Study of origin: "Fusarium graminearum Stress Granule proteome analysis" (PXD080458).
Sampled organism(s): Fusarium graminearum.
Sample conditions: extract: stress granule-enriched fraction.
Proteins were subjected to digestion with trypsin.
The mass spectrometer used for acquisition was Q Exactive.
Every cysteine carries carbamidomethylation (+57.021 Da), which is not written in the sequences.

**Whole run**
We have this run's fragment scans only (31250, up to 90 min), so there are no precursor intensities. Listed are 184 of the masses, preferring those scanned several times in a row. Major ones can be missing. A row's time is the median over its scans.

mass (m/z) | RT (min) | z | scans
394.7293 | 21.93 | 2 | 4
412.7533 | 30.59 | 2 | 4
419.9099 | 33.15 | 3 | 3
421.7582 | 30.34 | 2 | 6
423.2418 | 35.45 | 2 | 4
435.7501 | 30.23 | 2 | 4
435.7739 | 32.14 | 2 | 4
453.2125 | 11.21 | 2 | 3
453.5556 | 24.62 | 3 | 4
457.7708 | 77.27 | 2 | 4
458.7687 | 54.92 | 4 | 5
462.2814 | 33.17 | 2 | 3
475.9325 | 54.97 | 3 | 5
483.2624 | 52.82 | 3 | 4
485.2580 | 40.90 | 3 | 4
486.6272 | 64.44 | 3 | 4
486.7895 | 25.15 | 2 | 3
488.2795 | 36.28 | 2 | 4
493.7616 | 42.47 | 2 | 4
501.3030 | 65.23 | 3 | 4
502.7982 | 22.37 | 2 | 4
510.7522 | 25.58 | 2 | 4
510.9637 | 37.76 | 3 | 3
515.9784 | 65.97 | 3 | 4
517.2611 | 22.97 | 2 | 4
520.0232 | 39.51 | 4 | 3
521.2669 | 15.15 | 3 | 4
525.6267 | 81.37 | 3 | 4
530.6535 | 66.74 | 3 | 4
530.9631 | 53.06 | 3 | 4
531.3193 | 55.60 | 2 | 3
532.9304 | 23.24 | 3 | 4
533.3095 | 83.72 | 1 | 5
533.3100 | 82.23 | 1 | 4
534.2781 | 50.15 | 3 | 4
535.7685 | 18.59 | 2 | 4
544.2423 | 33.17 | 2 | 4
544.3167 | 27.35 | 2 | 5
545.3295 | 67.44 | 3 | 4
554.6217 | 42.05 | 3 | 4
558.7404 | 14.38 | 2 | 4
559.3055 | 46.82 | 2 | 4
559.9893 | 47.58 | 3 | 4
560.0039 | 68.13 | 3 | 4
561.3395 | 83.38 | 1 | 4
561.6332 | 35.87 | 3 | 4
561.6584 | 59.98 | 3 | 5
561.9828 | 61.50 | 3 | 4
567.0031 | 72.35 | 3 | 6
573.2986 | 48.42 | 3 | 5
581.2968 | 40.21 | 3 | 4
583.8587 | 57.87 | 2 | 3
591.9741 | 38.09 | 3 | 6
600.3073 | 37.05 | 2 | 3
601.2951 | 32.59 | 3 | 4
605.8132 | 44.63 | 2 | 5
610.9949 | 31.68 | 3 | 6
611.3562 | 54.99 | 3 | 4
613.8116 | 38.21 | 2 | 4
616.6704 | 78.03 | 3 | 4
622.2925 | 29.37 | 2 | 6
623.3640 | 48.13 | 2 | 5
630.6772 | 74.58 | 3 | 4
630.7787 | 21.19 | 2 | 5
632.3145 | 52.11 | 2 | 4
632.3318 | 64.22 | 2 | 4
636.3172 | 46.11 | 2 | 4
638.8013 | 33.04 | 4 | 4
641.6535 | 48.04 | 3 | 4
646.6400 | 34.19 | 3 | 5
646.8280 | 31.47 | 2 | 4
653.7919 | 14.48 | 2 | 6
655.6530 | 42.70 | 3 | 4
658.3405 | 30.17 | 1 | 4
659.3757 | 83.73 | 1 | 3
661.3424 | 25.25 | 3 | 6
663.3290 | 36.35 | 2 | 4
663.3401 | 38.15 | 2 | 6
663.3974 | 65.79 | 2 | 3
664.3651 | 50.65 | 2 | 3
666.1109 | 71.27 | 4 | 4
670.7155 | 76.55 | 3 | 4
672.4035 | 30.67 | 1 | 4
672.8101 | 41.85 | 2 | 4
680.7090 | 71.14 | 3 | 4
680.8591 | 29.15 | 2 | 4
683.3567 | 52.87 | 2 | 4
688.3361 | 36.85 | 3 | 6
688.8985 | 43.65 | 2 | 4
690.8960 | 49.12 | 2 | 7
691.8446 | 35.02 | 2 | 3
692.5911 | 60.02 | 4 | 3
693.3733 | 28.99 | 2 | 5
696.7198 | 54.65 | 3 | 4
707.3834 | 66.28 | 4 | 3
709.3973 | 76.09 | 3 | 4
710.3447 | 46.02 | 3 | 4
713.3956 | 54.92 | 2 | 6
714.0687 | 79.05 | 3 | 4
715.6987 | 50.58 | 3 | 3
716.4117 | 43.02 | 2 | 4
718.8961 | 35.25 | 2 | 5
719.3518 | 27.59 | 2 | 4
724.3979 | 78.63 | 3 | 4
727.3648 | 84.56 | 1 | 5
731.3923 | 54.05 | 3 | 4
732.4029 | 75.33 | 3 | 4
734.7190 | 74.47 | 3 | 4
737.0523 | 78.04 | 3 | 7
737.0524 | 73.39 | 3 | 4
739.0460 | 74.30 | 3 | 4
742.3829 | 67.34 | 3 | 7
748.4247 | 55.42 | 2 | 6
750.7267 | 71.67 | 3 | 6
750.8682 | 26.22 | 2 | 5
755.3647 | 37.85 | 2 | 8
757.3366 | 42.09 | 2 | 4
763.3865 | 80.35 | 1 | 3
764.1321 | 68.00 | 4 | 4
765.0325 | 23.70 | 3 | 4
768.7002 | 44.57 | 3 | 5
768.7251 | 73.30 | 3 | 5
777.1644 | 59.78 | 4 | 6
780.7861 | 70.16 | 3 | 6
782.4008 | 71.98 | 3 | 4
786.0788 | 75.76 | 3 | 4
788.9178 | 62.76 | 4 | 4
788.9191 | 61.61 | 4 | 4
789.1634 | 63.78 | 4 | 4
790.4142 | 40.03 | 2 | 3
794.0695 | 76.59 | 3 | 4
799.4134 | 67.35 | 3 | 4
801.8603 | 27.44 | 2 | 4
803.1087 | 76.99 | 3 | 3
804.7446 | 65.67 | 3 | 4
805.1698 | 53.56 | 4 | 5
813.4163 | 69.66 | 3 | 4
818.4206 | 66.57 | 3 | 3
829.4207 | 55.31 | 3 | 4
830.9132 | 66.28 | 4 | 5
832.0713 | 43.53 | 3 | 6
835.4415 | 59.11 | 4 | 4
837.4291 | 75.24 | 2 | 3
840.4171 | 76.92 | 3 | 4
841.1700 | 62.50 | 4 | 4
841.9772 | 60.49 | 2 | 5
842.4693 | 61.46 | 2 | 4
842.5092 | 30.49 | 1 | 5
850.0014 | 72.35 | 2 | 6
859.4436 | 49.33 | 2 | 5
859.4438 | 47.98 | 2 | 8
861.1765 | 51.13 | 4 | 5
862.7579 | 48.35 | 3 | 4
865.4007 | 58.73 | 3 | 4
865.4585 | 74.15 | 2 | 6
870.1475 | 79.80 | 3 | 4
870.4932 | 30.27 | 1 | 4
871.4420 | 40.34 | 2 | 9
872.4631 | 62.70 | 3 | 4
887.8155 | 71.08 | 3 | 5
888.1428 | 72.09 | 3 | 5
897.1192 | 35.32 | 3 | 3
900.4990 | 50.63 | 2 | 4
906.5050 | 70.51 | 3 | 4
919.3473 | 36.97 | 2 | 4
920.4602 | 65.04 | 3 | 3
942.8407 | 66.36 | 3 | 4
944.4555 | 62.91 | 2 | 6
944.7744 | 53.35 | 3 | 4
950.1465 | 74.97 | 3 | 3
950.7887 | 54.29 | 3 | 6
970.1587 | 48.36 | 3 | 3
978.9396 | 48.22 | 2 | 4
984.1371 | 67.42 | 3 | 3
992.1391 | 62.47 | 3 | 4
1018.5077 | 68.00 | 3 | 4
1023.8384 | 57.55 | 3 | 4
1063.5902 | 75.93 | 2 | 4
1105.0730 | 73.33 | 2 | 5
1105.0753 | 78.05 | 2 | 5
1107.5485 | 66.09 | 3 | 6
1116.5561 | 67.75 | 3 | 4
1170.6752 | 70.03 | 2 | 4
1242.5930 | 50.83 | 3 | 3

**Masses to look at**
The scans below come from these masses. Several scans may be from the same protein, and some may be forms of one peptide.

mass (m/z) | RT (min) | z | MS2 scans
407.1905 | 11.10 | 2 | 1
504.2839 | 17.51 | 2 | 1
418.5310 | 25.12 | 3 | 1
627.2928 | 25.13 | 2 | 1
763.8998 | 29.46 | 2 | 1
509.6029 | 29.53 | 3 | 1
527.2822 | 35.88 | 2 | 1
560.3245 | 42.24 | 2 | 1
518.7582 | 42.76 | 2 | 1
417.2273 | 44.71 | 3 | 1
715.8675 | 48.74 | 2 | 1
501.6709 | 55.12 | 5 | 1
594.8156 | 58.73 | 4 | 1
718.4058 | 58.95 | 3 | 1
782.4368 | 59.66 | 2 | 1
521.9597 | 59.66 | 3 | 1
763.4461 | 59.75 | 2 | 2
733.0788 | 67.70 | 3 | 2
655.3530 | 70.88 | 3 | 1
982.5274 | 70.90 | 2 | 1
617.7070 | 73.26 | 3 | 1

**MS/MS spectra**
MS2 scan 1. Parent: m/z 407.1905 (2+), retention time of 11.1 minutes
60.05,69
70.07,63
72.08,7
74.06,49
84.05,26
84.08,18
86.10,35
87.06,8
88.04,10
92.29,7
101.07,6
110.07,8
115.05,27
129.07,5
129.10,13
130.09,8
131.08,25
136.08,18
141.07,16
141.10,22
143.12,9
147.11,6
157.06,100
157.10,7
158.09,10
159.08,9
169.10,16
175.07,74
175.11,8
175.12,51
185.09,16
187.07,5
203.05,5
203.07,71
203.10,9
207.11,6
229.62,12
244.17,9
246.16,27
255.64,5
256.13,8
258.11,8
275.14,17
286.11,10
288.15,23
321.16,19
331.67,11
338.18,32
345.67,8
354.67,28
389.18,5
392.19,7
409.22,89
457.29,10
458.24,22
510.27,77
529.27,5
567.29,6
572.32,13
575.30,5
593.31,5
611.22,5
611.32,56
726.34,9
Ion assignments: y1 (175.12); y2 (338.18); y3 (409.22); y4 (510.27); y4^2 (255.64); y5 (611.32); y6 (726.34); b2 (203.07); y1-NH3 (158.09); y2-NH3 (321.16); y3-NH3 (392.19); y5-H2O (593.31); y6-H2O^2 (354.67); b3-H2O (286.11); a1 (60.05); a2 (175.07); internal TT-CO (175.11); internal TT-H2O (185.09); internal TT (203.10); T immonium (74.06); D immonium (88.04); Y immonium (136.08)
Match: SDTTAYR (0.99)

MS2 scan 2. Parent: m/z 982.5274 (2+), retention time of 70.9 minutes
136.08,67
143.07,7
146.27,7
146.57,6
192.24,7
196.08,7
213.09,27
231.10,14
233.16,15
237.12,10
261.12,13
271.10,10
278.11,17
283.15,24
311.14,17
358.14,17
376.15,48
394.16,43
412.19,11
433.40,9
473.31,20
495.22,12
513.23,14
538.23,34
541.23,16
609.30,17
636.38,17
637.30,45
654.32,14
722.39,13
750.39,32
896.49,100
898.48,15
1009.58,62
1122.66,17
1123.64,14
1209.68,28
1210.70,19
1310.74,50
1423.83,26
Ion assignments: y4 (473.31); y5 (636.38); y7 (896.49); y8 (1009.58); y9 (1122.66); y10 (1209.68); y11 (1310.74); y12 (1423.83); b2 (231.10); b3 (394.16); b4 (541.23); b5 (654.32); b2-H2O (213.09); b3-H2O (376.15); internal PY (261.12); internal YN (278.11); internal YF-CO (283.15); internal YF (311.14); internal TYF (412.19); internal PYYN (538.23); internal PYYNV (637.30); internal PYYNVL (750.39); Y immonium (136.08)
Match: ETYFITSILPYYNVLK (0.99)

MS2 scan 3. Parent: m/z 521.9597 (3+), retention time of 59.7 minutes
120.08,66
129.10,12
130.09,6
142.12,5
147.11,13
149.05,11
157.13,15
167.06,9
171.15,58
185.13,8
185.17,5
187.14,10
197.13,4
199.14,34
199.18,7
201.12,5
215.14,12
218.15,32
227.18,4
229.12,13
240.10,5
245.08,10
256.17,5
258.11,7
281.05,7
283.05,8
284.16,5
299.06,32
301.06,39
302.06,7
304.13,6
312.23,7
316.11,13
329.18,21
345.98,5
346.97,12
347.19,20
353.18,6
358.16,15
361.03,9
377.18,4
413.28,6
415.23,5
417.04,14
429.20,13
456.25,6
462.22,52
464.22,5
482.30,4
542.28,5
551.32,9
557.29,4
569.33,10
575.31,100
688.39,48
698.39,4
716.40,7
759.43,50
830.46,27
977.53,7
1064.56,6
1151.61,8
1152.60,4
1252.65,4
Ion assignments: y1 (147.11); y2 (218.15); y3 (347.19); y4 (462.22); y5 (575.31); y6 (688.39); y7 (759.43); y8 (830.46); y9 (977.53); y10 (1064.56); y12 (1252.65); b2 (199.14); b3 (312.23); y1-H2O (129.10); y1-NH3 (130.09); y2-NH3 (201.12); y3-H2O (329.18); y5-H2O (557.29); b5-H2O (482.30); b6-H2O (569.33); b7-H2O (716.40); a2 (171.15); internal AI-CO (157.13); internal AI (185.13); internal IT-CO (187.14); internal IT-H2O (197.13); internal II-CO (199.18); internal IT (215.14); internal II (227.18); internal ID (229.12); internal DE (245.08); internal AAI (256.17); internal DEA (316.11); internal IDE (358.16); internal SFAA (377.18); internal IDEA (429.20); F immonium (120.08)
Match: VVITSSFAAIIDEAK (0.99)

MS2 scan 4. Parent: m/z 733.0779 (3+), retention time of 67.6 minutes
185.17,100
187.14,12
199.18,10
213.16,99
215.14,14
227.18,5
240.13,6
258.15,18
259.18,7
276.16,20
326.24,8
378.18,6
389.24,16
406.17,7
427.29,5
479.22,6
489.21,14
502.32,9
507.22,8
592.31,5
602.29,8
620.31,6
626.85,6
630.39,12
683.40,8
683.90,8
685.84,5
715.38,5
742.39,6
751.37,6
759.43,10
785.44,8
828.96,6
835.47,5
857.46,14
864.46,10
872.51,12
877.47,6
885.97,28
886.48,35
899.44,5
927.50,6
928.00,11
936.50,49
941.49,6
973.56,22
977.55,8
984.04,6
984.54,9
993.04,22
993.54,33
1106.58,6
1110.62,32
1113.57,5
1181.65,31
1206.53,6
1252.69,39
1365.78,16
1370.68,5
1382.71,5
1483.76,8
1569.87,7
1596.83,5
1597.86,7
Ion assignments: y2 (276.16); y3 (389.24); y4 (502.32); y5 (630.39); y6 (759.43); y7 (872.51); y8 (973.56); y9 (1110.62); y10 (1181.65); y11 (1252.69); y11^2 (626.85); y12 (1365.78); y12^2 (683.40); y14 (1569.87); y14^2 (785.44); y15^2 (828.96); y16^2 (857.46); y17^2 (885.97); y18^2 (936.50); y19^2 (993.04); b2 (213.16); b3 (326.24); b4 (427.29); y2-H2O (258.15); y17-NH3^2 (877.47); y18-H2O^2 (927.50); y18-NH3^2 (928.00); y19-H2O^2 (984.04); a2 (185.17); internal LT-CO (187.14); internal LL-CO (199.18); internal LT (215.14); internal LL (227.18); y12^2+i (683.90); y17^2+i (886.48); y19-H2O^2+i (984.54); y19^2+i (993.54)
Match: VLLTGGSGFIAAHTLEQLLEK (0.99)

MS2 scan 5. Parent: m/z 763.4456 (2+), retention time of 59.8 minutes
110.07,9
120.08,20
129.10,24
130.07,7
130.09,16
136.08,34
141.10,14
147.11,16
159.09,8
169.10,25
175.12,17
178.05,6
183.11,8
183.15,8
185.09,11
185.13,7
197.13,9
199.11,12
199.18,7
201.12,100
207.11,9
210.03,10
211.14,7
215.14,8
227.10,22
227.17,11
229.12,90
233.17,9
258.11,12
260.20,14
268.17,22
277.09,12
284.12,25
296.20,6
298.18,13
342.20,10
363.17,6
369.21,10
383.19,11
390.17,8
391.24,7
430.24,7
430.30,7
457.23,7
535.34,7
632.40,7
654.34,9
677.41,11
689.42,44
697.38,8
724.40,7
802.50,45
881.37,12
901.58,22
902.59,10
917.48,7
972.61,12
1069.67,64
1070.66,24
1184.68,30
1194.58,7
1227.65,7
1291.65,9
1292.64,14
Ion assignments: y1 (147.11); y2 (260.20); y4 (430.30); y6 (632.40); y7 (689.42); y8 (802.50); y9 (901.58); y10 (972.61); y11 (1069.67); y11^2 (535.34); y12 (1184.68); b2 (229.12); b3 (342.20); b4 (457.23); b7 (724.40); y1-H2O (129.10); y1-NH3 (130.09); a2 (201.12); internal PA-CO (141.10); internal PA (169.10); internal LI-CO (199.18); internal LI (227.17); internal PAV (268.17); internal DPA (284.12); internal DPAV (383.19)
Match: DLIDPAVIGTTGILK (0.99)

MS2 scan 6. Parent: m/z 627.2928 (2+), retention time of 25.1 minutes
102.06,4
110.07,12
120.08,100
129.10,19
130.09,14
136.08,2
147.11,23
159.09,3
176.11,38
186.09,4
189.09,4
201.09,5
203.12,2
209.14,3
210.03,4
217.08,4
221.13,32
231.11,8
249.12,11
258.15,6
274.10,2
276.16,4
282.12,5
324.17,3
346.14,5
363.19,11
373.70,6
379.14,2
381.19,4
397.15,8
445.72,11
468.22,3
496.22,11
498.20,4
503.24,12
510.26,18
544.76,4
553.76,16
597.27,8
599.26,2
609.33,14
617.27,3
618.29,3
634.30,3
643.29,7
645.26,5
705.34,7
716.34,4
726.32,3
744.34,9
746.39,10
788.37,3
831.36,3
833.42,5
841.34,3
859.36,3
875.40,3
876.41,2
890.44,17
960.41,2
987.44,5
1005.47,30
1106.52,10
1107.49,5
Ion assignments: y1 (147.11); y2 (276.16); y3 (363.19); y4 (510.26); y5 (609.33); y6 (746.39); y6^2 (373.70); y7 (833.42); y8 (890.44); y8^2 (445.72); y9 (1005.47); y9^2 (503.24); y10 (1106.52); y10^2 (553.76); b2 (249.12); b6 (645.26); b7 (744.34); y1-H2O (129.10); y1-NH3 (130.09); y2-H2O (258.15); y10-H2O^2 (544.76); b2-H2O (231.11); b3-H2O (346.14); b7-H2O (726.32); a2 (221.13); a6 (617.27); a7 (716.34); prec-H2O^2 (618.29); internal TD-CO (189.09); internal TD (217.08); internal TDG (274.10); internal GSH (282.12); internal SHV (324.17); internal GSHV (381.19); internal DGSH (397.15); E immonium (102.06); H immonium (110.07); F immonium (120.08)
Match: FTDGSHVFSEK (0.99)

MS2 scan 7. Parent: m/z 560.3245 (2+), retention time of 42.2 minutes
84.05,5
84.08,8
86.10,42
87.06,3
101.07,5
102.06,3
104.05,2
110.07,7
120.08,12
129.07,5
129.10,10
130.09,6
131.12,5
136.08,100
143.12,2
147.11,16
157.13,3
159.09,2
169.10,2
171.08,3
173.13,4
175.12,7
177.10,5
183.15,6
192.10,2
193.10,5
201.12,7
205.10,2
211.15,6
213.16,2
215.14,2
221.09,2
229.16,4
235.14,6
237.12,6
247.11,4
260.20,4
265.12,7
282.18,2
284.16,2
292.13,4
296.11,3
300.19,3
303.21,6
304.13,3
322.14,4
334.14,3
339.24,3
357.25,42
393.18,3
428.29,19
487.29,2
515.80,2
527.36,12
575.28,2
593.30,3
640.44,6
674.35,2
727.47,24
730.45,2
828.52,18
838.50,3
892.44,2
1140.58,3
Ion assignments: y1 (147.11); y2 (260.20); y3 (357.25); y4 (428.29); y5 (527.36); y6 (640.44); y7 (727.47); y8 (828.52); b2 (129.07); b3 (292.13); b4 (393.18); y1-H2O (129.10); y1-NH3 (130.09); y3-H2O (339.24); y9-H2O^2 (487.29); y10-H2O^2 (515.80); b6-H2O (575.28); b7-H2O (674.35); a2 (101.07); internal AP (169.10); internal SL-CO (173.13); internal PL-CO (183.15); internal GY-CO (193.10); internal SL (201.12); internal PL (211.15); internal LV (213.16); internal GY (221.09); internal YT-CO (237.12); internal YT-H2O (247.11); internal YT (265.12); internal APL (282.18); internal SLV (300.19); internal GYT-H2O (304.13); internal GYT (322.14); K-NH3 immonium (84.08); L/I immonium (86.10); Y immonium (136.08)
Match: AGYTSLVAPLK (0.99)

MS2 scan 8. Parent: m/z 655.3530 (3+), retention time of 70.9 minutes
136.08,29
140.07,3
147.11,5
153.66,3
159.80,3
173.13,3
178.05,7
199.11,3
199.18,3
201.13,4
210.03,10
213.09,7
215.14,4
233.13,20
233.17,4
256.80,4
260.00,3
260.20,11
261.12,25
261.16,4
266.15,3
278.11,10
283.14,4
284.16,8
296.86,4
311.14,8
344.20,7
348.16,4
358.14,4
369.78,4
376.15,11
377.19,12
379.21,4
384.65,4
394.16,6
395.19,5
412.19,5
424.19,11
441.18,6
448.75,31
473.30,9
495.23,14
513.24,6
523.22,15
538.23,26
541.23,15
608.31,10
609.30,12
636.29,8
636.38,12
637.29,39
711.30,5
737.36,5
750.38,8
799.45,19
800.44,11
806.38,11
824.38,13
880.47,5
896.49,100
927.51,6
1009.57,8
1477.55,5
Same neutral mass as scan 2, in a different charge state and at about the same time. Shared peaks include that scan's b3, b4, y4, y5, y7 and y8.
Ion assignments: y1 (147.11); y2 (260.20); y4 (473.30); y5 (636.38); y6 (799.45); y7 (896.49); y7^2 (448.75); y8 (1009.57); b3 (394.16); b4 (541.23); b2-H2O (213.09); b3-H2O (376.15); b4-H2O (523.22); b5-H2O (636.29); b6-H2O (737.36); b7-H2O (824.38); a4 (513.24); internal SI-CO (173.13); internal SI (201.13); internal IT (215.14); internal PY-CO (233.13); internal PY (261.12); internal YN (278.11); internal YF-CO (283.14); internal YF (311.14); internal YNV (377.19); internal TYF (412.19); internal PYY (424.19); internal YYN (441.18); internal PYYN (538.23); internal PYYNVL (750.38); Y immonium (136.08)
Match: ETYFITSILPYYNVLK (0.99)

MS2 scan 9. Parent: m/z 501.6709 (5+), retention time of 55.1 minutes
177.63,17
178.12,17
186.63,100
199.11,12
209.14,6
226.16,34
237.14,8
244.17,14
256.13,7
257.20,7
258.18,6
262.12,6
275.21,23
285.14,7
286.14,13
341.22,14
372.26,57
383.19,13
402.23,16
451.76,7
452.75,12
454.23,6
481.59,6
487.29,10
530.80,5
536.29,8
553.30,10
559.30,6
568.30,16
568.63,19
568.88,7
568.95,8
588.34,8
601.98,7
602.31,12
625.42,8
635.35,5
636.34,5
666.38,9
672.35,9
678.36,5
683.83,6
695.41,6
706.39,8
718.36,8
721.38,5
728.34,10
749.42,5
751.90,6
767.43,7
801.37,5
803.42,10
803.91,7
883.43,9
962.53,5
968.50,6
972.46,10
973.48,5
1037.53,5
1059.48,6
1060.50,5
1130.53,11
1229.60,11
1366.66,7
Ion assignments: y2 (275.21); y3 (372.26); y3^2 (186.63); y4 (487.29); y5 (588.34); y8 (962.53); b2 (199.11); b3 (256.13); b8 (767.43); b9^2 (452.75); b17^3 (601.98); y2-H2O (257.20); y2-NH3 (258.18); y3-NH3^2 (178.12); b7-H2O (636.34); b8-H2O (749.42); internal GLD (286.14); internal PGLD (383.19); internal PGLDA (454.23); internal PGLDAV (553.30); b17^3+i (602.31)
Match: TPGLDAVIHVASPFHFNITDPKK (0.99)

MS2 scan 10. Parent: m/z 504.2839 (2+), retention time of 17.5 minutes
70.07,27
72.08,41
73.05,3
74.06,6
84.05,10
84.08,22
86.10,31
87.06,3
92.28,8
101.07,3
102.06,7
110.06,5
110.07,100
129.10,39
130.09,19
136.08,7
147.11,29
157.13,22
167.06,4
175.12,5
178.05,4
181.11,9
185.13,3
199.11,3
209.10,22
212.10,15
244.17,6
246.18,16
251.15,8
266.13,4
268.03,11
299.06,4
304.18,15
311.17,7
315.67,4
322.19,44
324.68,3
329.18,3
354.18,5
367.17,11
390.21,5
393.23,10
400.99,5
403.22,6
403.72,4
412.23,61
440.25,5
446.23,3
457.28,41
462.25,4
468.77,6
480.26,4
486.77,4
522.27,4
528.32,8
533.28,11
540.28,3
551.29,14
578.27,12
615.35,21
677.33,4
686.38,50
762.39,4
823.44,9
Ion assignments: y1 (147.11); y2 (246.18); y4 (457.28); y5 (528.32); y6 (615.35); y7 (686.38); y8 (823.44); y8^2 (412.23); y9^2 (468.77); b2 (185.13); b3 (322.19); b4 (393.23); b5 (480.26); b6 (551.29); b7^2 (324.68); b8 (762.39); y1-H2O (129.10); y1-NH3 (130.09); y4-NH3 (440.25); y8-H2O^2 (403.22); y8-NH3^2 (403.72); b3-H2O (304.18); b5-H2O (462.25); b6-H2O (533.28); b7-H2O^2 (315.67); a2 (157.13); internal HA-CO (181.11); internal HA (209.10); internal PN (212.10); internal LH (251.15); internal PNV (311.17); internal HASA (367.17); P immonium (70.07); V immonium (72.08); K-NH3 immonium (84.08); L/I immonium (86.10); N immonium (87.06); H immonium (110.07)
Match: ALHASAPNVK (0.99)

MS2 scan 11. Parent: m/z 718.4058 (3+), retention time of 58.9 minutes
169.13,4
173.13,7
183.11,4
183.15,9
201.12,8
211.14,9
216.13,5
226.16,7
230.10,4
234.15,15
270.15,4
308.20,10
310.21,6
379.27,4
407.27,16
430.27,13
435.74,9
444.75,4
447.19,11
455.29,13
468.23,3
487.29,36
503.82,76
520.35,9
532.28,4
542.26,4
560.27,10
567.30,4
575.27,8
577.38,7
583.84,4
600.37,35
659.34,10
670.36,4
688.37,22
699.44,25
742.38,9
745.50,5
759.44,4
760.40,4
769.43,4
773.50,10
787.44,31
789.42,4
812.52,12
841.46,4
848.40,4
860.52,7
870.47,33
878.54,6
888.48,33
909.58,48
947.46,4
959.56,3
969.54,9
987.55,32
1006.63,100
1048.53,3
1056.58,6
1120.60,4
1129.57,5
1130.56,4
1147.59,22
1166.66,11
Ion assignments: y2 (234.15); y4 (430.27); y5 (487.29); y6 (600.37); y7 (699.44); y8 (812.52); y9 (909.58); y9^2 (455.29); y10 (1006.63); y10^2 (503.82); y11 (1166.66); y11^2 (583.84); b2 (226.16); b6 (688.37); b7 (787.44); b8 (888.48); b8^2 (444.75); b9 (987.55); b10 (1147.59); y2-H2O (216.13); b6-H2O (670.36); b7-H2O (769.43); b8-H2O (870.47); b8-H2O^2 (435.74); b9-H2O (969.54); b10-H2O (1129.57); b10-NH3 (1130.56); a9 (959.56); internal VT-CO (173.13); internal VT-H2O (183.11); internal PL-CO (183.15); internal VT (201.12); internal PL (211.14); internal PPL (308.20); internal PLV (310.21); internal PPLV (407.27); internal PSFD (447.19); internal CPPL (468.23); internal PPLVL (520.35); internal PSFDL (560.27); internal PPLVLG (577.38); internal PSFDLV (659.34)
Match: KPSFDLVTVCPPLVLGPVSK (0.99)

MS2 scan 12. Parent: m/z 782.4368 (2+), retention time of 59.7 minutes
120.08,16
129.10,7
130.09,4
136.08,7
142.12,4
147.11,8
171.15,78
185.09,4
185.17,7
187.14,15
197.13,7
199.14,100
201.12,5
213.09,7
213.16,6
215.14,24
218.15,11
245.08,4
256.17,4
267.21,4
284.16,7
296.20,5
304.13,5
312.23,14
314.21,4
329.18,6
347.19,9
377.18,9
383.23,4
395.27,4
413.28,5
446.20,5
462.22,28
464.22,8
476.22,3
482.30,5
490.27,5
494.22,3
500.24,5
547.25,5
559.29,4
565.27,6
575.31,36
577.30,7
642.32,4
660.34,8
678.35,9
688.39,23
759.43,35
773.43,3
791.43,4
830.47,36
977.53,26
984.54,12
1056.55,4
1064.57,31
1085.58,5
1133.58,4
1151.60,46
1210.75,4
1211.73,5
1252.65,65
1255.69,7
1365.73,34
The same neutral mass as scan 3, in a different charge state and at about the same time. Shared peaks include scan 3's y4, y5, y6, y7, y8, y9, y10 and y12.
Ion assignments: y1 (147.11); y2 (218.15); y3 (347.19); y4 (462.22); y5 (575.31); y6 (688.39); y7 (759.43); y8 (830.47); y9 (977.53); y10 (1064.57); y11 (1151.60); y12 (1252.65); y13 (1365.73); b2 (199.14); b3 (312.23); b4 (413.28); y1-H2O (129.10); y1-NH3 (130.09); y2-NH3 (201.12); y3-H2O (329.18); y11-H2O (1133.58); b4-H2O (395.27); b5-H2O (482.30); a2 (171.15); prec-H2O^2 (773.43); internal VI-CO (185.17); internal IT-CO (187.14); internal IT-H2O (197.13); internal VI (213.16); internal IT (215.14); internal DE (245.08); internal AAI (256.17); internal VIT-H2O (296.20); internal VIT (314.21); internal SFAA (377.18); F immonium (120.08)
Match: VVITSSFAAIIDEAK (0.99)

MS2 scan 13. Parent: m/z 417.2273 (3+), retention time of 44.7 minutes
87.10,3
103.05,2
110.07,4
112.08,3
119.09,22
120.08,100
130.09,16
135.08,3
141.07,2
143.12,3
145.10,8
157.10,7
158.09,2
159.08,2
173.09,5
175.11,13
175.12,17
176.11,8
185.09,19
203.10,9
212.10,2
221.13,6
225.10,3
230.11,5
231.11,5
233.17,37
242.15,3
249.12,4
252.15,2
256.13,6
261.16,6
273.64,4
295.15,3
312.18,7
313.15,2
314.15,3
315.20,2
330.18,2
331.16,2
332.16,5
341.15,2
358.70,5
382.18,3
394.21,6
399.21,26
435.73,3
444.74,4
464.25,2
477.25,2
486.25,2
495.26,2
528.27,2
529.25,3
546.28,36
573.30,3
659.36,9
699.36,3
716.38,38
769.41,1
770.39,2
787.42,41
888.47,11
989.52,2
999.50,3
Ion assignments: y1 (175.12); y2 (312.18); y3 (399.21); y4 (546.28); y4^2 (273.64); y5 (659.36); y5^2 (330.18); y6 (716.38); y6^2 (358.70); y7 (787.42); y7^2 (394.21); y8 (888.47); y8^2 (444.74); y9 (989.52); y9^2 (495.26); b2 (261.16); y1-NH3 (158.09); y2-NH3 (295.15); y3-NH3 (382.18); y4-H2O (528.27); y4-NH3 (529.25); y6-NH3 (699.36); y7-H2O (769.41); y7-NH3 (770.39); y8-H2O^2 (435.73); y9-H2O^2 (486.25); b6-H2O (573.30); a2 (233.17); internal TA-CO (145.10); internal TA (173.09); internal TT-CO (175.11); internal TT-H2O (185.09); internal TT (203.10); internal TAG-H2O (212.10); internal FT-CO (221.13); internal SH (225.10); internal TAG (230.11); internal FT-H2O (231.11); internal AGL (242.15); internal FT (249.12); internal TTAG (331.16); H immonium (110.07); F immonium (120.08)
Match: LFTTAGLFSHR (0.99)

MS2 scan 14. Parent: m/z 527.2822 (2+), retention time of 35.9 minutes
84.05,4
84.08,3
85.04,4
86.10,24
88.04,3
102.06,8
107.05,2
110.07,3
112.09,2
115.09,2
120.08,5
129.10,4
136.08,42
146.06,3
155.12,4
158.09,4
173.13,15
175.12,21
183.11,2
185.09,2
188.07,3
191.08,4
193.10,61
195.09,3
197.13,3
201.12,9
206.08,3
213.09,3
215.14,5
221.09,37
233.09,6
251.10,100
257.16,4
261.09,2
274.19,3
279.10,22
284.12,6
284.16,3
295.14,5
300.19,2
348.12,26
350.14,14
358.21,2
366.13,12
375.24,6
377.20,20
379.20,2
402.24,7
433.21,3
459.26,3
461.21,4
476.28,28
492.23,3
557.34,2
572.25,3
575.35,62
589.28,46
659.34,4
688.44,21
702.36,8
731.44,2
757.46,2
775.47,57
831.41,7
Ion assignments: y1 (175.12); y2 (274.19); y3 (375.24); y4 (476.28); y5 (575.35); y6 (688.44); y7 (775.47); b2 (279.10); b3 (366.13); y1-NH3 (158.09); y2-NH3 (257.16); y3-NH3 (358.21); y4-NH3 (459.26); y5-H2O (557.34); y7-H2O (757.46); b2-H2O (261.09); b3-H2O (348.12); b4-H2O (461.21); a1 (88.04); a2 (251.10); internal SI-CO (173.13); internal SI-H2O (183.11); internal SI (201.12); internal SIV (300.19); L/I immonium (86.10); R-NH3 immonium (112.09); Y immonium (136.08)
Match: DYSIVTTVR (0.99)

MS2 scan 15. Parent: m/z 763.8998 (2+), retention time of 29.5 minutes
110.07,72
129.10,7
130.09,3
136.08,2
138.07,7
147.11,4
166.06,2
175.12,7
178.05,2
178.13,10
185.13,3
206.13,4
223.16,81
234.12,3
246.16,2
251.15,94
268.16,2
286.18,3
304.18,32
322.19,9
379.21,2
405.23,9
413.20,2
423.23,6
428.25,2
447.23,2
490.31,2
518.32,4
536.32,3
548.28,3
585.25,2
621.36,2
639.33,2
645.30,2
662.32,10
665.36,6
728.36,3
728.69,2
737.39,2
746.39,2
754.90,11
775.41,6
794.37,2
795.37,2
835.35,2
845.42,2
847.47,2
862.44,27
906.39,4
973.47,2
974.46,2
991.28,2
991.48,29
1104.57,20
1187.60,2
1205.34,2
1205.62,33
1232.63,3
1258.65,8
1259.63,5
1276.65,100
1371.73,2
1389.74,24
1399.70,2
Ion assignments: y1 (175.12); y2 (246.16); y4 (447.23); y5 (548.28); y6 (662.32); y7 (775.41); y8 (862.44); y9 (991.48); y10 (1104.57); y11 (1205.62); y12 (1276.65); y13 (1389.74); b2 (251.15); b3 (322.19); b4 (423.23); b5 (536.32); b6 (665.36); y6-NH3 (645.30); y8-NH3 (845.42); y9-H2O (973.47); y9-NH3 (974.46); y11-H2O (1187.60); y12-H2O (1258.65); y12-NH3 (1259.63); y13-H2O (1371.73); b3-H2O (304.18); b4-H2O (405.23); b5-H2O (518.32); b8-H2O (847.47); a2 (223.16); prec-H2O^2 (754.90); internal LA (185.13); internal LAT-H2O (268.16); internal LAT (286.18); H immonium (110.07)
Match: HLATLESINTSNAR (0.99)

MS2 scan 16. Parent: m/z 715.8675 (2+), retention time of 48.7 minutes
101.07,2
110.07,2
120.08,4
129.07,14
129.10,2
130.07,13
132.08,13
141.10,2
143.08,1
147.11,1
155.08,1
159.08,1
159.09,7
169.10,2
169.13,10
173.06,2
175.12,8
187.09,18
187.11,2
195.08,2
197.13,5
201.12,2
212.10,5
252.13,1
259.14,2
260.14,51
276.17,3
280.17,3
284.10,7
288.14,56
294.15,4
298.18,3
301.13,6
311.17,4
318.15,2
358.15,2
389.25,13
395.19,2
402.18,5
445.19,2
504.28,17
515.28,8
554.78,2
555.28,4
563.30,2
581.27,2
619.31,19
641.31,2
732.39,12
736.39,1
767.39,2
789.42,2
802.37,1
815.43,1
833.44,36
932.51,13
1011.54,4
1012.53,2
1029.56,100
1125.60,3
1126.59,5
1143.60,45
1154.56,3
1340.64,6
Ion assignments: y1 (175.12); y2 (276.17); y3 (389.25); y4 (504.28); y5 (619.31); y6 (732.39); y7 (833.44); y8 (932.51); y9 (1029.56); y9^2 (515.28); y10 (1143.60); b2 (288.14); b3 (402.18); y2-NH3 (259.14); y7-H2O (815.43); y9-NH3 (1012.53); y10-H2O (1125.60); y10-NH3 (1126.59); y10-H2O^2 (563.30); b5-NH3 (581.27); a2 (260.14); internal PV-CO (169.13); internal PV (197.13); internal VT (201.12); internal NP (212.10); internal PVT-H2O (280.17); internal PVT (298.18); internal WN (301.13); internal NPV (311.17); internal TIDD (445.19); internal PVTIDD (641.31); W immonium (159.09)
Match: TWNPVTIDDITR (0.99)

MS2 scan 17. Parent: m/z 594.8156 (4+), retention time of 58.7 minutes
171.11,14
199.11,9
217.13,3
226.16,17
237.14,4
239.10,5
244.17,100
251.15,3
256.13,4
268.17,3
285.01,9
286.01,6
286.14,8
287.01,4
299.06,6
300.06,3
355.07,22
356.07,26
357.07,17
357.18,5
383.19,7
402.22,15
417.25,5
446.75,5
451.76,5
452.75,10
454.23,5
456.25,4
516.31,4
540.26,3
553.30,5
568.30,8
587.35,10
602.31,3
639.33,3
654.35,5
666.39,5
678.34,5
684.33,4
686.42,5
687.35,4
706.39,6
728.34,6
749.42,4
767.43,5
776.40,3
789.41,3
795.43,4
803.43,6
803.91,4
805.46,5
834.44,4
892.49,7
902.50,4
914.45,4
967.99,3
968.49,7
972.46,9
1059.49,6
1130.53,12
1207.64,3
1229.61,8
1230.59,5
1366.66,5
Compared with scan 9, the neutral mass is about 128.08 Da lighter. The peaks in common include that scan's b2, b3, b8 and b9^2. Shifted by that mass: scan 9's y8 to 834.44 (y7 here).
Ion assignments: y2 (244.17); y7 (834.44); y12^2 (687.35); b2 (199.11); b3 (256.13); b7 (654.35); b8 (767.43); b9^2 (452.75); y2-H2O (226.16); y12-H2O^2 (678.34); b8-H2O (749.42); a2 (171.11); internal PGL (268.17); internal GLD (286.14); internal GLDA (357.18); internal PGLD (383.19); internal PGLDA (454.23); internal PGLDAV (553.30)
Match: TPGLDAVIHVASPFHFNITDPK (0.90)

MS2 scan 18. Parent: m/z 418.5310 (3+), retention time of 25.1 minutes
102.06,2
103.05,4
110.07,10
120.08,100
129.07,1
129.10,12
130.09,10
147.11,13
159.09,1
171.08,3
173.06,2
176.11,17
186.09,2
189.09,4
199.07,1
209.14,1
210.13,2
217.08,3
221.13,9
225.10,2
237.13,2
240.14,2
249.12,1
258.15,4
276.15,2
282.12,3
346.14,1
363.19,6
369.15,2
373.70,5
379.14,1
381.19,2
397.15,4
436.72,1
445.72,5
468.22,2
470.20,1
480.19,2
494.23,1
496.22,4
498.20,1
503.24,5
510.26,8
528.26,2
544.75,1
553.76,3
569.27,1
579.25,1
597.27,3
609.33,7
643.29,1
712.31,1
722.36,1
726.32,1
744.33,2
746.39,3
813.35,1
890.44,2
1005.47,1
The same neutral mass as scan 6, in a different charge state and at about the same time. Shared peaks include that scan's y5, y6, y6^2, y8, y8^2, y9, y9^2 and y10^2.
Ion assignments: y1 (147.11); y2 (276.15); y3 (363.19); y4 (510.26); y5 (609.33); y6 (746.39); y6^2 (373.70); y8 (890.44); y8^2 (445.72); y9 (1005.47); y9^2 (503.24); y10^2 (553.76); b2 (249.12); b7 (744.33); y1-H2O (129.10); y1-NH3 (130.09); y2-H2O (258.15); y8-H2O^2 (436.72); y9-H2O^2 (494.23); y10-H2O^2 (544.75); b3-H2O (346.14); b7-H2O (726.32); a2 (221.13); internal DG (173.06); internal TD-CO (189.09); internal TD-H2O (199.07); internal HV-CO (209.14); internal TD (217.08); internal SH (225.10); internal HV (237.13); internal GSH (282.12); internal GSHV (381.19); internal DGSH (397.15); E immonium (102.06); H immonium (110.07); F immonium (120.08)
Match: FTDGSHVFSEK (0.99)

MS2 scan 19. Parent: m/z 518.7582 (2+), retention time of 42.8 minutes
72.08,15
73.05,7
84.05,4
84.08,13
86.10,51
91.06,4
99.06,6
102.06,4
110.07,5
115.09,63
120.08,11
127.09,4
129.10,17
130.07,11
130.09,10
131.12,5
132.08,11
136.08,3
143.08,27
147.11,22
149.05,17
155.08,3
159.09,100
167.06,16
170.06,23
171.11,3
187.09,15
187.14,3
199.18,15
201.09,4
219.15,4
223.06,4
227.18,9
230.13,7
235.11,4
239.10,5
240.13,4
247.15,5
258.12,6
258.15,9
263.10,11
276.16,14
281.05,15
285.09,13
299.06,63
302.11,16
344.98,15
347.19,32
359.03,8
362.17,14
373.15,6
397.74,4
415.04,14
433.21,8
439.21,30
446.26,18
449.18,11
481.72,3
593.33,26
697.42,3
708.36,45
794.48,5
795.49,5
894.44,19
Ion assignments: y1 (147.11); y2 (276.16); y3 (347.19); y4 (446.26); y5 (593.33); y6 (708.36); y7 (894.44); b2 (143.08); y1-H2O (129.10); y1-NH3 (130.09); y2-H2O (258.15); y7-NH3^2 (439.21); a2 (115.09); internal VA (171.11); internal AE (201.09); internal FV-CO (219.15); internal AW-CO (230.13); internal DF-CO (235.11); internal FV (247.15); internal AW (258.12); internal DF (263.10); internal WD (302.11); internal DFV (362.17); internal AWD (373.15); internal DFVA (433.21); internal WDF (449.18); V immonium (72.08); E-H2O immonium (84.05); K-NH3 immonium (84.08); E immonium (102.06); F immonium (120.08); W immonium (159.09)
Match: AAWDFVAEK (0.99)

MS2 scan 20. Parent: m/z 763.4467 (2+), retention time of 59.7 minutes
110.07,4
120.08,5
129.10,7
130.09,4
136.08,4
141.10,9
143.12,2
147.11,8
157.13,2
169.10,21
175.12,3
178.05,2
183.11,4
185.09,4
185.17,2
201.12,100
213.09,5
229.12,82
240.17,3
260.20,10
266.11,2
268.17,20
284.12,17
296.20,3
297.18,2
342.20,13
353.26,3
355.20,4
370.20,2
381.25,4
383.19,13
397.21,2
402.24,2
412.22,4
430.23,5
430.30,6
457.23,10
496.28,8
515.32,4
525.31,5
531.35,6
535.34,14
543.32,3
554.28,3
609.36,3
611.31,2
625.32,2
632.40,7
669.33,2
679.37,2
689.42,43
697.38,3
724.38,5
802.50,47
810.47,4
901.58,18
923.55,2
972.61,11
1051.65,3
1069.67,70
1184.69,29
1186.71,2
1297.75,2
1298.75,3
The same precursor as scan 5 and at about the same time. Recurring here: scan 5's y6, y7, y8, y9, y10, y11, y11^2 and y12.
Ion assignments: y1 (147.11); y2 (260.20); y4 (430.30); y5 (531.35); y6 (632.40); y7 (689.42); y8 (802.50); y9 (901.58); y10 (972.61); y11 (1069.67); y11^2 (535.34); y12 (1184.69); b2 (229.12); b3 (342.20); b4 (457.23); b5 (554.28); b6 (625.32); b7 (724.38); y1-H2O (129.10); y1-NH3 (130.09); y11-H2O (1051.65); a2 (201.12); internal PA-CO (141.10); internal PA (169.10); internal DP-CO (185.09); internal DP (213.09); internal PAV (268.17); internal DPA (284.12); internal PAVI (381.25); internal DPAV (383.19); internal IDPA (397.21)
Match: DLIDPAVIGTTGILK (0.99)

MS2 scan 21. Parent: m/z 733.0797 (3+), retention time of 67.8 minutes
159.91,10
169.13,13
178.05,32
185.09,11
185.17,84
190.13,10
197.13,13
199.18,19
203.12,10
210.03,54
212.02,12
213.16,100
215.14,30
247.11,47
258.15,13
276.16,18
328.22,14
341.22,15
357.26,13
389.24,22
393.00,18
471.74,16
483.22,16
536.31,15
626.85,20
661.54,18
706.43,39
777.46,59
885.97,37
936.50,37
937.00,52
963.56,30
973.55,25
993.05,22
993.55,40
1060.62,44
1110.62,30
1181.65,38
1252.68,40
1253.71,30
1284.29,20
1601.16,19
The same precursor as scan 4 and at about the same time. The peaks in common include that scan's y8, y9, y10, y11, y11^2, y17^2, y18^2 and y19^2.
Ion assignments: y2 (276.16); y3 (389.24); y8 (973.55); y9 (1110.62); y10 (1181.65); y11 (1252.68); y11^2 (626.85); y17^2 (885.97); y18^2 (936.50); y19^2 (993.05); b2 (213.16); y2-H2O (258.15); a2 (185.17); internal LT-H2O (197.13); internal LT (215.14); internal LLT (328.22); y18^2+i (937.00); y19^2+i (993.55)
Match: VLLTGGSGFIAAHTLEQLLEK (0.90)

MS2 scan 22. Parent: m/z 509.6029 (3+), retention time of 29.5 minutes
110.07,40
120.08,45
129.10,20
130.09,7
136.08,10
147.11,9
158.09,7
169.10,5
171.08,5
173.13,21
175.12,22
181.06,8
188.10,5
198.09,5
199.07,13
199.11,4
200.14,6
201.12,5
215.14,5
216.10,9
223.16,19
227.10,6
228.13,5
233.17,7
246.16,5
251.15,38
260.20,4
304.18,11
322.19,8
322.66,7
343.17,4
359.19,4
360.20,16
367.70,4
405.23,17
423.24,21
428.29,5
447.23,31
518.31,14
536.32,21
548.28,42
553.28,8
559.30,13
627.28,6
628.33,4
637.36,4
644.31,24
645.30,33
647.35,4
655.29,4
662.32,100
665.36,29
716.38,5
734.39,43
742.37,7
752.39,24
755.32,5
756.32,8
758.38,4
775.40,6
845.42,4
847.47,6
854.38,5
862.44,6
The same neutral mass as scan 15, at another charge and at about the same time. The peaks in common include scan 15's b6, y1, y2, y4, y5, y6, y7 and y8.
Ion assignments: y1 (175.12); y2 (246.16); y3 (360.20); y4 (447.23); y5 (548.28); y6 (662.32); y7 (775.40); y8 (862.44); b2 (251.15); b3 (322.19); b4 (423.24); b5 (536.32); b6 (665.36); b7 (752.39); y1-NH3 (158.09); y3-NH3 (343.17); y6-H2O (644.31); y6-NH3 (645.30); y6-H2O^2 (322.66); y7-NH3 (758.38); y8-NH3 (845.42); b3-H2O (304.18); b4-H2O (405.23); b5-H2O (518.31); b6-H2O (647.35); b7-H2O (734.39); b7-H2O^2 (367.70); b8-H2O (847.47); a2 (223.16); a6 (637.36); internal SI-CO (173.13); internal NT-CO (188.10); internal NT-H2O (198.09); internal IN-CO (200.14); internal SI (201.12); internal TL (215.14); internal NT (216.10); internal IN (228.13); H immonium (110.07)
Match: HLATLESINTSNAR (0.99)

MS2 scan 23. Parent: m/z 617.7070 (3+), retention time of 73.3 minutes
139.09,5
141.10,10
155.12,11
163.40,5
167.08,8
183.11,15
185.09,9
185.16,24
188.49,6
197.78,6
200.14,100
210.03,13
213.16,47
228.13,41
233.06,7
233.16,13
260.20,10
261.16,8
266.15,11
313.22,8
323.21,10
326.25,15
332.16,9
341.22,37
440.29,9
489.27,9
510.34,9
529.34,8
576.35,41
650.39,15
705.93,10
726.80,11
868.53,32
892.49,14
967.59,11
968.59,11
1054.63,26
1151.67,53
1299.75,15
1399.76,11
Ion assignments: y2 (260.20); y4 (510.34); y8 (868.53); y9 (967.59); y10 (1054.63); y11 (1151.67); y11^2 (576.35); b2 (228.13); b3 (341.22); b4 (440.29); b3-H2O (323.21); a2 (200.14); a3 (313.22); internal PS-H2O (167.08); internal PS (185.09); internal LV-CO (185.16); internal LV (213.16); internal IF-CO (233.16); internal IF (261.16); internal LLV (326.25); internal FPS (332.16); y9+i (968.59)
Match: NLLVIFPSVSSLAHLIK (0.99)

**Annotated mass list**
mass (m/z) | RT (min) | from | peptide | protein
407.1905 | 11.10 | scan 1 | SDTTAYR | Uncharacterized protein (A0A2H3GCX1)
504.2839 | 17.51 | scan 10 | ALHASAPNVK | Uncharacterized protein (A0A2H3GCX1)
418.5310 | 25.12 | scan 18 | FTDGSHVFSEK | Uncharacterized protein (A0A2H3GCX1)
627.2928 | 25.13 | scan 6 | FTDGSHVFSEK | Uncharacterized protein (A0A2H3GCX1)
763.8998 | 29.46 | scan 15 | HLATLESINTSNAR | Uncharacterized protein (A0A2H3GCX1)
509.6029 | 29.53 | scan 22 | HLATLESINTSNAR | Uncharacterized protein (A0A2H3GCX1)
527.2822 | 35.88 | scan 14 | DYSIVTTVR | Uncharacterized protein (A0A2H3GCX1)
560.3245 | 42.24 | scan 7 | AGYTSLVAPLK | iorf440
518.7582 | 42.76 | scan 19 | AAWDFVAEK | Uncharacterized protein (A0A2H3GCX1)
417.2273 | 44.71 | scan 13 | LFTTAGLFSHR | Uncharacterized protein (A0A2H3GCX1)
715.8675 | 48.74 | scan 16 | TWNPVTIDDITR | Uncharacterized protein (A0A2H3GCX1)
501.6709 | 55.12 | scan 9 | TPGLDAVIHVASPFHFNITDPKK | Uncharacterized protein (A0A2H3GCX1)
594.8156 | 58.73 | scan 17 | TPGLDAVIHVASPFHFNITDPK | Uncharacterized protein (A0A2H3GCX1)
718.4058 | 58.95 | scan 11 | KPSFDLVTVCPPLVLGPVSK | Uncharacterized protein (A0A2H3GCX1)
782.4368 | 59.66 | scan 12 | VVITSSFAAIIDEAK | Uncharacterized protein (A0A2H3GCX1)
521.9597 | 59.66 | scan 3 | VVITSSFAAIIDEAK | Uncharacterized protein (A0A2H3GCX1)
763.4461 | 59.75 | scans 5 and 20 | DLIDPAVIGTTGILK | Uncharacterized protein (A0A2H3GCX1)
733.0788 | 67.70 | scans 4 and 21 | VLLTGGSGFIAAHTLEQLLEK | Uncharacterized protein (A0A2H3GCX1)
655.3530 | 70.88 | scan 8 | ETYFITSILPYYNVLK | iorf440
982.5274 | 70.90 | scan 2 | ETYFITSILPYYNVLK | iorf440
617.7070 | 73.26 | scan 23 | NLLVIFPSVSSLAHLIK | iorf440

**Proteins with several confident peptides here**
- Scans 1, 3, 4, 5, 6, 9, 10, 11, 12, 13, 14, 15, 16, 17, 18, 19, 20, 21 and 22: 14 peptides of Uncharacterized protein (FUG_LOCUS289706, A0A2H3GCX1, Gibberella zeae). These scans cover residues 4-33, 74-121, 123-167, 176-218 and 264-274 of its 342 residues.
- Scans 2, 7, 8 and 23: 3 peptides of GIY-YIG endonuclease (iorf440, A0A3G2LJC7, Gibberella zeae). These scans cover residues 118-128, 221-236 and 312-328 of its 440 residues.